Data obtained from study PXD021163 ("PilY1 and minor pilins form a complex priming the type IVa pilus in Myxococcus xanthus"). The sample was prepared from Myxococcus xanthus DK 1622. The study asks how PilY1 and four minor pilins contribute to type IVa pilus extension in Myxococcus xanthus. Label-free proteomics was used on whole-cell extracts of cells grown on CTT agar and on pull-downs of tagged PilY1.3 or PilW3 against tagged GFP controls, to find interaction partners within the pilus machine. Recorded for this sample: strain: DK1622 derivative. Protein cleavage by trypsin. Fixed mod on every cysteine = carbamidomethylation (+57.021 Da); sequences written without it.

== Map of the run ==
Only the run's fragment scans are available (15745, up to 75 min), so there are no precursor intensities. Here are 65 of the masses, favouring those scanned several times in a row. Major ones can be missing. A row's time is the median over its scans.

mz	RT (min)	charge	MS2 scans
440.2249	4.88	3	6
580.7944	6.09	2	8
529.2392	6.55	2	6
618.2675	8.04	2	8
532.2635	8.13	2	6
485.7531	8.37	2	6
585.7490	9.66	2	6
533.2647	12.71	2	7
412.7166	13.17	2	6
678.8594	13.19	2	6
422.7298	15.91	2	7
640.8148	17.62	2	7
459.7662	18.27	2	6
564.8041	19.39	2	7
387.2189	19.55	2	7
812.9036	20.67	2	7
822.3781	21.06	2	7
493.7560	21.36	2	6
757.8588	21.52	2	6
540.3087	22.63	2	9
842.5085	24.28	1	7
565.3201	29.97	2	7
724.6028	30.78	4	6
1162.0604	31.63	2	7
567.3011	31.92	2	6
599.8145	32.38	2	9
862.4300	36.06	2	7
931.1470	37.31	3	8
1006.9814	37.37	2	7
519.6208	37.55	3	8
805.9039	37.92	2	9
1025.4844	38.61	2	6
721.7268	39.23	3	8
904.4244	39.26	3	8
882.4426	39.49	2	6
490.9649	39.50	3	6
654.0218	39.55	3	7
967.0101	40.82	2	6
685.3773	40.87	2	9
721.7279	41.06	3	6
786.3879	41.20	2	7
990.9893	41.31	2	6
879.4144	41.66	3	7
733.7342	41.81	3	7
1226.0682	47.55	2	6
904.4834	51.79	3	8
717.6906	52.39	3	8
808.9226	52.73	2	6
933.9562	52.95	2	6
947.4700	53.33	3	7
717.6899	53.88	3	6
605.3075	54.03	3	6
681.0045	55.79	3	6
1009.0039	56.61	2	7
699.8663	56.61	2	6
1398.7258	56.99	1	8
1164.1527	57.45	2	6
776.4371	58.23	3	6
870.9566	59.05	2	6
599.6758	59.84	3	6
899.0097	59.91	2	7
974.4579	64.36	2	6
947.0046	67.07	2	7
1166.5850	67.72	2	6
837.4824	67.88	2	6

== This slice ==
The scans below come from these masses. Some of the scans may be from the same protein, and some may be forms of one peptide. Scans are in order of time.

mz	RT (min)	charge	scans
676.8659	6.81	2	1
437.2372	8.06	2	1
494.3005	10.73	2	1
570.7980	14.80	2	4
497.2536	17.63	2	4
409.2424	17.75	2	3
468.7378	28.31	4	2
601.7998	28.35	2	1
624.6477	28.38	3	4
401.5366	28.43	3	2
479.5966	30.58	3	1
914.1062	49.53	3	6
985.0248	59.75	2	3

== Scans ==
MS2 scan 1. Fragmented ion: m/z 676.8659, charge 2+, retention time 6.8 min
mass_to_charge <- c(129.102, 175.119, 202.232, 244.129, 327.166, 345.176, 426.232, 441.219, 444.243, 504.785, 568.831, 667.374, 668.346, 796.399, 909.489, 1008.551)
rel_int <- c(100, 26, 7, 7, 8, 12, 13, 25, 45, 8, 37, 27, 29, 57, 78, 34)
Sequence: TDKVIQQVHER [confident]
Source protein: Alkaline phosphatase (MXAN_1389, Q1DCH7)
Peak annotations: 175.119 = y1, 244.129 = int DK, 327.166 = b3-H2O, 345.176 = b3, 426.232 = b4-H2O, 441.219 = y3, 444.243 = b4, 504.785 = y8++, 568.831 = y9++, 667.374 = b6-H2O, 668.346 = y5, 796.399 = y6, 909.489 = y7, 1008.551 = y8

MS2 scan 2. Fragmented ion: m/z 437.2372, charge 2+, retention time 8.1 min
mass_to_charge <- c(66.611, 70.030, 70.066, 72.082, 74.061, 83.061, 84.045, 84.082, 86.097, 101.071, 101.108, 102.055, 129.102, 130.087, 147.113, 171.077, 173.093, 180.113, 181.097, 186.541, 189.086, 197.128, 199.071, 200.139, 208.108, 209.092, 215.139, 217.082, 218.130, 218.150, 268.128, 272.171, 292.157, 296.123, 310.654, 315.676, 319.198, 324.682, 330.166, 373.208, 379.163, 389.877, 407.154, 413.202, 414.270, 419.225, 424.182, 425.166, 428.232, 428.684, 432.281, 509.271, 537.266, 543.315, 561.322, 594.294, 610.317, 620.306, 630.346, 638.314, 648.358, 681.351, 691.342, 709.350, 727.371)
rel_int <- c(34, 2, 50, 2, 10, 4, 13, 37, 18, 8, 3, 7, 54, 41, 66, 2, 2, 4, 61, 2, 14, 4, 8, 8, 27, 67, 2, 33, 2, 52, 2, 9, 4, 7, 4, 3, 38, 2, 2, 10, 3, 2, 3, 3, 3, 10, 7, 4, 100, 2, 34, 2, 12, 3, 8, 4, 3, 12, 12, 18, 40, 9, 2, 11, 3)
Sequence: QPSELTAK [confident]
Source protein: Alkaline phosphatase (MXAN_1389, Q1DCH7)
Peak annotations: 70.066 = P immonium, 74.061 = T immonium, 84.045 = E-H2O immonium, 84.082 = K-NH3 immonium, 86.097 = L/I immonium, 101.071 = a1, 101.108 = K immonium, 102.055 = E immonium, 129.102 = y1-H2O, 130.087 = y1-NH3, 147.113 = y1, 173.093 = int TA, 189.086 = int SE-CO, 197.128 = int LT-H2O, 199.071 = int SE-H2O, 200.139 = y2-H2O, 208.108 = b2-H2O, 209.092 = b2-NH3, 215.139 = int LT, 217.082 = int SE, 218.150 = y2, 296.123 = b3-NH3, 315.676 = y6-H2O++, 319.198 = y3, 324.682 = y6++, 330.166 = int SEL, 373.208 = y7++, 414.270 = y4-H2O, 424.182 = b4-H2O, 425.166 = b4-NH3, 428.232 = prec-H2O++, 432.281 = y4, 537.266 = b5-H2O, 543.315 = y5-H2O, 561.322 = y5, 630.346 = y6-H2O, 638.314 = b6-H2O, 648.358 = y6, 709.350 = b7-H2O

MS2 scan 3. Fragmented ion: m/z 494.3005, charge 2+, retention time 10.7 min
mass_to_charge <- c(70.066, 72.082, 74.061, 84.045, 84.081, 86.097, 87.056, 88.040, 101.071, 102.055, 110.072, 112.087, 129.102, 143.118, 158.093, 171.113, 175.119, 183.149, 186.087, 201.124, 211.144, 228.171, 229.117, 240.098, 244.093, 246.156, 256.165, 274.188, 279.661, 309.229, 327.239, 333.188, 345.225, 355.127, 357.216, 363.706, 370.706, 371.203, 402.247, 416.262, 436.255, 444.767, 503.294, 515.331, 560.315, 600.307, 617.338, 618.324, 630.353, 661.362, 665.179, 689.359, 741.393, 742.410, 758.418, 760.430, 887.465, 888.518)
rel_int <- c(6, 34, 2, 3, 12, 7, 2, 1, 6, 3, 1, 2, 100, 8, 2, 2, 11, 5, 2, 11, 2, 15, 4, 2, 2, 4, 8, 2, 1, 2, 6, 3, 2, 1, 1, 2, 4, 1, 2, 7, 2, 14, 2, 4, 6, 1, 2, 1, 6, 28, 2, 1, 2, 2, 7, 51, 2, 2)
Sequence: VKVTNLSAR [confident]
Source protein: Alkaline phosphatase (MXAN_1389, Q1DCH7)
Peak annotations: 72.082 = V immonium, 74.061 = T immonium, 84.081 = K-NH3 immonium, 86.097 = L/I immonium, 87.056 = N immonium, 112.087 = R-NH3 immonium, 158.093 = y1-NH3, 175.119 = y1, 201.124 = int VT, 211.144 = b2-NH3, 228.171 = b2, 246.156 = y2, 309.229 = b3-H2O, 327.239 = b3, 333.188 = y3, 436.255 = y8-NH3++, 444.767 = y8++, 560.315 = y5, 661.362 = y6, 760.430 = y7, 888.518 = y8
Apparently also in the isolation window: VEQDVAVAR [z=2] - 229.117 = b2, 345.225 = y3, 416.262 = y4, 515.331 = y5, 630.353 = y6, 758.418 = y7

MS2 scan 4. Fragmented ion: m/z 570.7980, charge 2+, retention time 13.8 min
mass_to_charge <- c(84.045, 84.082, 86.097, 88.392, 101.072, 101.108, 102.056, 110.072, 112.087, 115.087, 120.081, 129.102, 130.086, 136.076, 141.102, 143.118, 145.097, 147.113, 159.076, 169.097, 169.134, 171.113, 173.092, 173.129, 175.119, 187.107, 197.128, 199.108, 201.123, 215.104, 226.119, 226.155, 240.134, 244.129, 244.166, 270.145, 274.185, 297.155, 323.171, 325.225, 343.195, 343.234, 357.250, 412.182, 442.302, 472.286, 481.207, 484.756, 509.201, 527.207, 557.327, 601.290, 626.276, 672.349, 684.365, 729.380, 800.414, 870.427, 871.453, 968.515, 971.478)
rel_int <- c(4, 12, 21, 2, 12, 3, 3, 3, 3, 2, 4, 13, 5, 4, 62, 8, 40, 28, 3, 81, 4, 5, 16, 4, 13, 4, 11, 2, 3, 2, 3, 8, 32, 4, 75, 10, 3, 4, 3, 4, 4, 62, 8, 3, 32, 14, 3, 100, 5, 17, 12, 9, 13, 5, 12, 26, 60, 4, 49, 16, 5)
Sequence: TAPAAGDDVPVK [confident]
Source protein: Alkaline phosphatase (MXAN_1389, Q1DCH7)
Peak annotations: 84.082 = K-NH3 immonium, 101.108 = K immonium, 129.102 = y1-H2O, 130.086 = y1-NH3, 141.102 = int AP-CO, 145.097 = a2, 147.113 = y1, 169.097 = int AP, 169.134 = int VP-CO, 173.092 = b2, 187.107 = int DV-CO, 197.128 = int VP, 215.104 = int DV, 240.134 = int APA, 270.145 = b3, 297.155 = int PAAG, 323.171 = b4-H2O, 325.225 = y3-H2O, 343.234 = y3, 412.182 = int PAAGD, 442.302 = y4, 484.756 = y10++, 527.207 = int PAAGDD, 557.327 = y5, 729.380 = y7, 800.414 = y8, 871.453 = y9

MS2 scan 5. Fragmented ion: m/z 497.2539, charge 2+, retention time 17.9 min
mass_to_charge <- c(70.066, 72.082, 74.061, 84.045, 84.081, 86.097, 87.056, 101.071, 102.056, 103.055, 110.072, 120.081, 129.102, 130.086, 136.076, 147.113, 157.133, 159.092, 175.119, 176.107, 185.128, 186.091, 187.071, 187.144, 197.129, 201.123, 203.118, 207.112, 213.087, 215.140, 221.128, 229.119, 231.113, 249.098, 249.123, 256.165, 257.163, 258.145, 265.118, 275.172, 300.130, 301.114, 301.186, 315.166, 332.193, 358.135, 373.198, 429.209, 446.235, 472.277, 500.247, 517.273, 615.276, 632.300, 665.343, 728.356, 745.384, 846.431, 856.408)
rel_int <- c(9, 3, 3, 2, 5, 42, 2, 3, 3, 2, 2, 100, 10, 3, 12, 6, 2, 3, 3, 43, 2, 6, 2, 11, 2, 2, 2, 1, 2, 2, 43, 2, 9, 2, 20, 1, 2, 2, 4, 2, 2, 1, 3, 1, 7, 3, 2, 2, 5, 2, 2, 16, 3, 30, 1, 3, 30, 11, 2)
Sequence: FTIDANGQK [confident]
Source protein: Alkaline phosphatase (MXAN_1389, Q1DCH7)
Peak annotations: 74.061 = T immonium, 84.045 = Q-NH3 immonium, 84.081 = K-NH3 immonium, 86.097 = L/I immonium, 87.056 = N immonium, 101.071 = Q immonium, 120.081 = F immonium, 129.102 = y1-H2O, 130.086 = y1-NH3, 147.113 = y1, 187.071 = int DA, 187.144 = int TI-CO, 197.129 = int TI-H2O, 201.123 = int ID-CO, 215.140 = int TI, 221.128 = a2, 229.119 = int ID, 231.113 = b2-H2O, 249.123 = b2, 257.163 = y2-H2O, 258.145 = y2-NH3, 275.172 = y2, 300.130 = int NGQ, 301.114 = int DAN, 315.166 = y3-NH3, 332.193 = y3, 358.135 = int DANG, 373.198 = y7++, 429.209 = y4-NH3, 446.235 = y4, 500.247 = y5-NH3, 517.273 = y5, 615.276 = y6-NH3, 632.300 = y6, 728.356 = y7-NH3, 745.384 = y7, 846.431 = y8

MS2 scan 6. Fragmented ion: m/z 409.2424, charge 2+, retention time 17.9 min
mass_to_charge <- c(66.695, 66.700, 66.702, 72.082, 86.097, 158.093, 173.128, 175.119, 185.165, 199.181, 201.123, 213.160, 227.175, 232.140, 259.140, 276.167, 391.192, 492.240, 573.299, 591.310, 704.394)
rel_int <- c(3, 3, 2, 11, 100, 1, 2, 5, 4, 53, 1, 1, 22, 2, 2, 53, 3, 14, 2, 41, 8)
Sequence: LLVTDTR [confident]
Source protein: Alkaline phosphatase (MXAN_1389, Q1DCH7)
Peak annotations: 72.082 = V immonium, 86.097 = L/I immonium, 158.093 = y1-NH3, 173.128 = int VT-CO, 175.119 = y1, 185.165 = int LV-CO, 199.181 = a2, 201.123 = int VT, 213.160 = int LV, 227.175 = b2, 259.140 = y2-NH3, 276.167 = y2, 391.192 = y3, 492.240 = y4, 573.299 = y5-H2O, 591.310 = y5, 704.394 = y6

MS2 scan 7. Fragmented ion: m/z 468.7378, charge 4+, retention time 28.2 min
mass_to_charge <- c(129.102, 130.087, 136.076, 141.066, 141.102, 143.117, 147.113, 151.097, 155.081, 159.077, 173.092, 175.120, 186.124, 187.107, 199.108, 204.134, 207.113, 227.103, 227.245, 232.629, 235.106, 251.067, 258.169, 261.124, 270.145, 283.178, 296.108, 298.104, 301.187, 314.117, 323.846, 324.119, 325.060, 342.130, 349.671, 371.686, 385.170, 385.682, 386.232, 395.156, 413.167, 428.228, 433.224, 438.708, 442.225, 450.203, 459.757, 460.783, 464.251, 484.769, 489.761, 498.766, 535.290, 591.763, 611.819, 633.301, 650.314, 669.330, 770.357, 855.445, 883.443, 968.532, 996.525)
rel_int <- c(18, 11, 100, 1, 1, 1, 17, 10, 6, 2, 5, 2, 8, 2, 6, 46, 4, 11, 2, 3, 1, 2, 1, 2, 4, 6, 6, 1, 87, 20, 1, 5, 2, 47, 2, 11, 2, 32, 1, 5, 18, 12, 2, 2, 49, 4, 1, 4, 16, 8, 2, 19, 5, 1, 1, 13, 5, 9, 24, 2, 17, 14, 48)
Sequence: TYRPDHLIPEDAYPGK [confident]
Source protein: Alkaline phosphatase (MXAN_1389, Q1DCH7)
Peak annotations: 129.102 = y1-H2O, 130.087 = y1-NH3, 136.076 = Y immonium, 147.113 = y1, 151.097 = y3++, 155.081 = int PG, 186.124 = y2-H2O, 187.107 = y2-NH3, 199.108 = int PE-CO, 204.134 = y2, 207.113 = int AY-CO, 227.103 = int PE, 232.629 = y4++, 235.106 = int AY, 261.124 = int YP, 283.178 = y3-H2O, 301.187 = y3, 324.119 = int PED-H2O, 342.130 = int PED, 385.682 = b6++, 413.167 = int PEDA, 433.224 = b7-H2O++, 438.708 = y8++, 442.225 = b7++, 464.251 = y4, 489.761 = b8-H2O++, 498.766 = b8++, 535.290 = y5, 611.819 = b10++, 633.301 = b5, 650.314 = y6, 669.330 = b11++, 770.357 = b6, 855.445 = a7, 883.443 = b7, 968.532 = a8, 996.525 = b8

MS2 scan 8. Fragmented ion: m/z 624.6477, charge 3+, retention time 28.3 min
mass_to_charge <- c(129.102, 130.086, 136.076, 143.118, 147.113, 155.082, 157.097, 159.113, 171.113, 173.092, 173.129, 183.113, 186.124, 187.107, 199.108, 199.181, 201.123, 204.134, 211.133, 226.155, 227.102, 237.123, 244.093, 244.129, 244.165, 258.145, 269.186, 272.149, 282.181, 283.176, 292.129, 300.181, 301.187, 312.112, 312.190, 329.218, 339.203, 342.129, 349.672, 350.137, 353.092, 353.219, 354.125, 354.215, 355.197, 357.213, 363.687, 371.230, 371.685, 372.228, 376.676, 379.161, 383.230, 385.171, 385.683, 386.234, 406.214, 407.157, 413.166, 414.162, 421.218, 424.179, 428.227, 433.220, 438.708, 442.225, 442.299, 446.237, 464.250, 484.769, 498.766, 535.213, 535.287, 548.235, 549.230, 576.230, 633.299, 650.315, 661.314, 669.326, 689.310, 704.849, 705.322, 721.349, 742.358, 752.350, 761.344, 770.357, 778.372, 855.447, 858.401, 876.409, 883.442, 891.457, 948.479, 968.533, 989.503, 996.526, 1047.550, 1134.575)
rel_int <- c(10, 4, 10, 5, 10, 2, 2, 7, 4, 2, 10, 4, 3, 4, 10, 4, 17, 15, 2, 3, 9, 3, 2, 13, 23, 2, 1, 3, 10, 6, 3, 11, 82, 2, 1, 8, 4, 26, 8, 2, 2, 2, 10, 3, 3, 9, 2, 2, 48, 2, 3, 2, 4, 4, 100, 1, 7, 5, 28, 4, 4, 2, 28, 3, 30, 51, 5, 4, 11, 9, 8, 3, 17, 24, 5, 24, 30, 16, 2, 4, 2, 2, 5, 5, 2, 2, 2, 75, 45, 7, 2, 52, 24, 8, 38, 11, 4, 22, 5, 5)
The same neutral mass as scan 7, at another charge and at about the same time. Shared peaks include scan 7's b11++, y1, y2, y3, y4, y5, y6 and y8++.
Sequence: TYRPDHLIPEDAYPGK [confident]
Source protein: Alkaline phosphatase (MXAN_1389, Q1DCH7)
Peak annotations: 129.102 = y1-H2O, 130.086 = y1-NH3, 136.076 = Y immonium, 147.113 = y1, 155.082 = int PG, 186.124 = y2-H2O, 187.107 = y2-NH3, 199.108 = int PE-CO, 204.134 = y2, 227.102 = int PE, 237.123 = a2, 283.176 = y3-H2O, 301.187 = y3, 342.129 = int PED, 350.137 = int DAY, 376.676 = b6-H2O++, 385.683 = b6++, 413.166 = int PEDA, 421.218 = b3, 433.220 = b7-H2O++, 438.708 = y8++, 442.225 = b7++, 446.237 = y4-H2O, 464.250 = y4, 498.766 = b8++, 535.287 = y5, 576.230 = int PEDAY, 633.299 = b5, 650.315 = y6, 669.326 = b11++, 704.849 = b12++, 742.358 = a6, 752.350 = b6-H2O, 761.344 = y7-H2O, 770.357 = b6, 855.447 = a7, 858.401 = y8-H2O, 876.409 = y8, 883.442 = b7, 968.533 = a8, 989.503 = y9, 996.526 = b8

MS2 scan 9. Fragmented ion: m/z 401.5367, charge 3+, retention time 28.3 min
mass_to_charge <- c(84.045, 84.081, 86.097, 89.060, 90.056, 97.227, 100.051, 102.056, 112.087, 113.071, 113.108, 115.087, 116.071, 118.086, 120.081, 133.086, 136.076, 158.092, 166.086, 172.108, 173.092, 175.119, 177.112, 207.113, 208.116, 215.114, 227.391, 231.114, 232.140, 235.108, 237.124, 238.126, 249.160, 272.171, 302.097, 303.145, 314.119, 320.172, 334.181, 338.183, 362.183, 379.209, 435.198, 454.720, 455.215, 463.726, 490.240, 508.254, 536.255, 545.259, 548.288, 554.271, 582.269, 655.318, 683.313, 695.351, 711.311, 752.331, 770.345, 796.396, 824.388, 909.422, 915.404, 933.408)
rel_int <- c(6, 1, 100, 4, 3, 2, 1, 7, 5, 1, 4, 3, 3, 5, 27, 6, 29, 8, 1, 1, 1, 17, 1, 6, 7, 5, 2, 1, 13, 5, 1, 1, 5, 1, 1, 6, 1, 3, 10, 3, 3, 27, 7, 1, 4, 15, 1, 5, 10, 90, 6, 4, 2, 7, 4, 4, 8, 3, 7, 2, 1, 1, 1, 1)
Sequence: IYRDFEFGR [confident]
Source protein: Alkaline phosphatase (MXAN_1389, Q1DCH7)
Peak annotations: 84.045 = E-H2O immonium, 86.097 = L/I immonium, 102.056 = E immonium, 112.087 = R-NH3 immonium, 120.081 = F immonium, 136.076 = Y immonium, 158.092 = y1-NH3, 175.119 = y1, 215.114 = y2-NH3, 232.140 = y2, 249.160 = a2, 320.172 = int YR, 362.183 = y3-NH3, 379.209 = y3, 435.198 = int YRD, 454.720 = y7-H2O++, 455.215 = y7-NH3++, 463.726 = y7++, 490.240 = y4-H2O, 508.254 = y4, 536.255 = y8-H2O++, 545.259 = y8++, 548.288 = b4, 582.269 = int YRDF, 655.318 = y5, 695.351 = b5, 752.331 = y6-H2O, 770.345 = y6, 796.396 = a6, 824.388 = b6, 909.422 = y7-NH3

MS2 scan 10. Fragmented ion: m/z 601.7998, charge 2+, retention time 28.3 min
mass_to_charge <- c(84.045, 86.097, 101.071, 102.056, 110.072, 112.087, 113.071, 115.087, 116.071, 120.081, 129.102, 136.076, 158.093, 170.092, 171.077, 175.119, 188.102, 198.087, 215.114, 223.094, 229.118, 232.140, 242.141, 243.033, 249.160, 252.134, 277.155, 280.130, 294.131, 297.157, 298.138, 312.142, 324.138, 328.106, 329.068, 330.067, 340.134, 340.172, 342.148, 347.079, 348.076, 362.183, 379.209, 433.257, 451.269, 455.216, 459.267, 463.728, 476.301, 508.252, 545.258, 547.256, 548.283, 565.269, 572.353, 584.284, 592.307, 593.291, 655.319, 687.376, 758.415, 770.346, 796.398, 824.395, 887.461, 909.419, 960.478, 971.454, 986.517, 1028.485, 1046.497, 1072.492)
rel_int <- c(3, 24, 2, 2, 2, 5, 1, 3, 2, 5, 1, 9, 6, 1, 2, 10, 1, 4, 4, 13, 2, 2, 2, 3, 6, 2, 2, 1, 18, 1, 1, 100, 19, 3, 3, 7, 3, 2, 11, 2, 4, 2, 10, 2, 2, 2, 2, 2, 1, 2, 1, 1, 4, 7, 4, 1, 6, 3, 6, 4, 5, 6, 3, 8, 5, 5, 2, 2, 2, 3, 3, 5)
Same neutral mass as scan 9, at another charge and at about the same time. Shared peaks include scan 9's y1, y2, y3, y4, y5, y6, y7++ and y8++.
Sequence: IYRDFEFGR [confident]
Source protein: Alkaline phosphatase (MXAN_1389, Q1DCH7)
Peak annotations: 84.045 = E-H2O immonium, 86.097 = L/I immonium, 102.056 = E immonium, 112.087 = R-NH3 immonium, 120.081 = F immonium, 136.076 = Y immonium, 158.093 = y1-NH3, 175.119 = y1, 215.114 = y2-NH3, 232.140 = y2, 249.160 = a2, 277.155 = b2, 362.183 = y3-NH3, 379.209 = y3, 433.257 = b3, 455.216 = y7-NH3++, 463.728 = y7++, 508.252 = y4, 545.258 = y8++, 548.283 = b4, 593.291 = prec-NH3++, 655.319 = y5, 770.346 = y6, 796.398 = a6, 824.395 = b6, 909.419 = y7-NH3, 971.454 = b7, 1028.485 = b8, 1072.492 = y8-NH3

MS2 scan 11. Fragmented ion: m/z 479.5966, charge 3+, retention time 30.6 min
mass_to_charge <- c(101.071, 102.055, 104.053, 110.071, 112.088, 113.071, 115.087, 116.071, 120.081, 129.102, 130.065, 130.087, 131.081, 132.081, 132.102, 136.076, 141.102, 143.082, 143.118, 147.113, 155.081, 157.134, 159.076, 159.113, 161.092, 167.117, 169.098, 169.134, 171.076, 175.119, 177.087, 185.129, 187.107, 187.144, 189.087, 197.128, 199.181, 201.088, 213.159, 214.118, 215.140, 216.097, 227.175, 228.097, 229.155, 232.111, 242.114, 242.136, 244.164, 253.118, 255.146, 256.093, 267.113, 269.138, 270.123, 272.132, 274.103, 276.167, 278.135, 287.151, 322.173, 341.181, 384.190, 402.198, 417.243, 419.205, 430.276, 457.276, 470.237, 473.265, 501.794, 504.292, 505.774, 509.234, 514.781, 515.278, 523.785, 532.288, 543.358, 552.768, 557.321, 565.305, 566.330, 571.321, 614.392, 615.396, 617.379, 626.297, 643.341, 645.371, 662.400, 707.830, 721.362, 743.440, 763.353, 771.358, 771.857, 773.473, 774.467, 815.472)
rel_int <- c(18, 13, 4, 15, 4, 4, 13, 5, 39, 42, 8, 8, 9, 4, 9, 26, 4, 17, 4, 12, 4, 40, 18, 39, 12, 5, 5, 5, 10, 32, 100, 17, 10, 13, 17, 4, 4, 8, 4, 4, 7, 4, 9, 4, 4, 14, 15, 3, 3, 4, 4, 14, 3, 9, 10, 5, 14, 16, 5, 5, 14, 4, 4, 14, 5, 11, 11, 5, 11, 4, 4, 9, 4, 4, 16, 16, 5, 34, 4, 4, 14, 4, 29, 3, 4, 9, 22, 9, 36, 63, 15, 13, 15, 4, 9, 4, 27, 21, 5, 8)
Sequence: RDFIIKDGTITSA [confident]
Source protein: Alkaline phosphatase (MXAN_1389, Q1DCH7)
Peak annotations: 112.088 = R-NH3 immonium, 120.081 = F immonium, 159.076 = y2-H2O, 177.087 = y2, 256.093 = int DGT-H2O, 272.132 = b2, 274.103 = int DGT, 278.135 = y3, 402.198 = int KDGT, 419.205 = b3, 473.265 = b8++, 504.292 = a4, 514.781 = b9-H2O++, 515.278 = b9-NH3++, 523.785 = b9++, 532.288 = b4, 571.321 = b10-H2O++, 617.379 = a5, 645.371 = b5, 773.473 = b6

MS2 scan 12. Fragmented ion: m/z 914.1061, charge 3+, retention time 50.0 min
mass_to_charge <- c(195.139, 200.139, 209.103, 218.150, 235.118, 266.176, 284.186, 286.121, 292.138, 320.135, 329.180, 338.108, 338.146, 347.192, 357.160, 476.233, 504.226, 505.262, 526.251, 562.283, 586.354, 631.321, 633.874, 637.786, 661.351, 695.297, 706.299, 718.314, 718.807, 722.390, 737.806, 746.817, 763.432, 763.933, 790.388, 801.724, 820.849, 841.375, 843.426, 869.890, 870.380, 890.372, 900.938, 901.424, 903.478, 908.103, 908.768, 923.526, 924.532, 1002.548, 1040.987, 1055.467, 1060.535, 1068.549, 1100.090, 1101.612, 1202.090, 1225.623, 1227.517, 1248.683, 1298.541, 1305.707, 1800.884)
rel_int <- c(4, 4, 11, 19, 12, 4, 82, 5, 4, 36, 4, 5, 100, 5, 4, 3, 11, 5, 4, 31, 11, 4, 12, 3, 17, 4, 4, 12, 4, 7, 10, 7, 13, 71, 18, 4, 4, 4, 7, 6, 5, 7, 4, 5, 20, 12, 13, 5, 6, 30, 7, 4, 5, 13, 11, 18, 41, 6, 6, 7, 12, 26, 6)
Sequence: EAHPGMAFVDGDAHGFVVLEVGGTEAK [confident]
Source protein: Alkaline phosphatase (MXAN_1389, Q1DCH7)
Peak annotations: 200.139 = y2-H2O, 209.103 = int AH, 218.150 = y2, 235.118 = int HP, 286.121 = int PGM, 292.138 = int HPG, 320.135 = b3-H2O, 329.180 = y3-H2O, 338.146 = b3, 347.192 = y3, 357.160 = int PGMA, 504.226 = int PGMAF, 505.262 = y5, 562.283 = y6, 661.351 = y7, 718.314 = b14++, 737.806 = b15-H2O++, 746.817 = b15++, 790.388 = y8, 801.724 = y24+++, 841.375 = b8, 843.426 = y17++, 869.890 = b17++, 900.938 = y18++, 903.478 = y9, 908.103 = prec-H2O+++, 1002.548 = y10, 1055.467 = b10, 1101.612 = y11, 1202.090 = y24++, 1227.517 = b12, 1248.683 = y12, 1298.541 = b13, 1305.707 = y13, 1800.884 = y18

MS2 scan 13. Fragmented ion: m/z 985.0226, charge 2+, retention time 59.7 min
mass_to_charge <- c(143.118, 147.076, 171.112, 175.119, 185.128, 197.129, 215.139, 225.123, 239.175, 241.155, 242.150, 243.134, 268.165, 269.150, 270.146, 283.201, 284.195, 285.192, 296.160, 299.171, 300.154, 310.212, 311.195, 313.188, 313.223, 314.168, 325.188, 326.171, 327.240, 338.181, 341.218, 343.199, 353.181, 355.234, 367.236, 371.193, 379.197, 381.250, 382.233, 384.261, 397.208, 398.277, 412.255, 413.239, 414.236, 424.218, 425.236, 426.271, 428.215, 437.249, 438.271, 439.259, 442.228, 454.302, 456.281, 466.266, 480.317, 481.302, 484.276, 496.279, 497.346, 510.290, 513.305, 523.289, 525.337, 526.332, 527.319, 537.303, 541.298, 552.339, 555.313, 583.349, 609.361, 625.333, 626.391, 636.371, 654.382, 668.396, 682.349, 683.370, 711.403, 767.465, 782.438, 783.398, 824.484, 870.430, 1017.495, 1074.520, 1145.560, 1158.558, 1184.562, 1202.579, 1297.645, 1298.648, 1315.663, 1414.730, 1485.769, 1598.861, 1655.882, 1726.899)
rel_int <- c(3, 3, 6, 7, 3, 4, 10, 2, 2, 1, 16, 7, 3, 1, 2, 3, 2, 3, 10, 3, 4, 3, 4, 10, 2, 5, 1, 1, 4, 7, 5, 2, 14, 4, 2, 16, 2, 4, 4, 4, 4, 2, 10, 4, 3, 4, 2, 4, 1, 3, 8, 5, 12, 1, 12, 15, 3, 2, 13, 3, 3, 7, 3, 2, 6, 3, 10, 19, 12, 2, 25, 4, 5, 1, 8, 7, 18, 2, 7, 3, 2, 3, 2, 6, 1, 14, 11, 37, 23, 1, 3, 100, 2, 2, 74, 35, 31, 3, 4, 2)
Sequence: ELAGLAVIGAGFSTGSTVYR [confident]
Source protein: Alkaline phosphatase (MXAN_1389, Q1DCH7)
Peak annotations: 143.118 = int GL-CO, 171.112 = int GL, 175.119 = y1, 185.128 = int LA, 215.139 = a2, 225.123 = b2-H2O, 242.150 = int LAG, 243.134 = b2, 284.195 = int LAV, 296.160 = b3-H2O, 299.171 = int IGAG, 313.188 = int AGLA, 314.168 = b3, 338.181 = y2, 341.218 = int GLAV, 343.199 = a4, 353.181 = b4-H2O, 355.234 = int LAGL, 371.193 = b4, 437.249 = y3, 456.281 = a5, 466.266 = b5-H2O, 484.276 = b5, 527.319 = a6, 537.303 = b6-H2O, 555.313 = b6, 625.333 = y5, 626.391 = a7, 636.371 = b7-H2O, 654.382 = b7, 682.349 = y6, 767.465 = b8, 783.398 = y7, 824.484 = b9, 870.430 = y8, 1017.495 = y9, 1074.520 = y10, 1145.560 = y11, 1184.562 = y12-H2O, 1202.579 = y12, 1297.645 = y13-H2O, 1298.648 = y13-NH3, 1315.663 = y13, 1414.730 = y14, 1485.769 = y15, 1598.861 = y16, 1655.882 = y17, 1726.899 = y18

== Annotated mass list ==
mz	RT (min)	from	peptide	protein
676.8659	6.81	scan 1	TDKVIQQVHER	Alkaline phosphatase (Q1DCH7)
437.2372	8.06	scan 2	QPSELTAK	Alkaline phosphatase (Q1DCH7)
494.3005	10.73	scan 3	VKVTNLSAR	Alkaline phosphatase (Q1DCH7)
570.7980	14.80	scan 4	TAPAAGDDVPVK	Alkaline phosphatase (Q1DCH7)
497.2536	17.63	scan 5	FTIDANGQK	Alkaline phosphatase (Q1DCH7)
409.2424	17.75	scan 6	LLVTDTR	Alkaline phosphatase (Q1DCH7)
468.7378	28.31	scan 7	TYRPDHLIPEDAYPGK	Alkaline phosphatase (Q1DCH7)
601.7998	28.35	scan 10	IYRDFEFGR	Alkaline phosphatase (Q1DCH7)
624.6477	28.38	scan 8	TYRPDHLIPEDAYPGK	Alkaline phosphatase (Q1DCH7)
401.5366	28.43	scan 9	IYRDFEFGR	Alkaline phosphatase (Q1DCH7)
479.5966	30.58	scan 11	RDFIIKDGTITSA	Alkaline phosphatase (Q1DCH7)
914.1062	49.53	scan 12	EAHPGMAFVDGDAHGFVVLEVGGTEAK	Alkaline phosphatase (Q1DCH7)
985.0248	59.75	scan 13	ELAGLAVIGAGFSTGSTVYR	Alkaline phosphatase (Q1DCH7)

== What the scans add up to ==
- Scans 1, 2, 3, 4, 5, 6, 7, 8, 9, 10, 11, 12 and 13: 11 peptides of Alkaline phosphatase (MXAN_1389, Q1DCH7). These scans cover residues 127-135, 142-150, 160-171, 261-271, 342-350, 354-376, 642-661, 673-699, 718-725 and 729-741 of its 741 residues.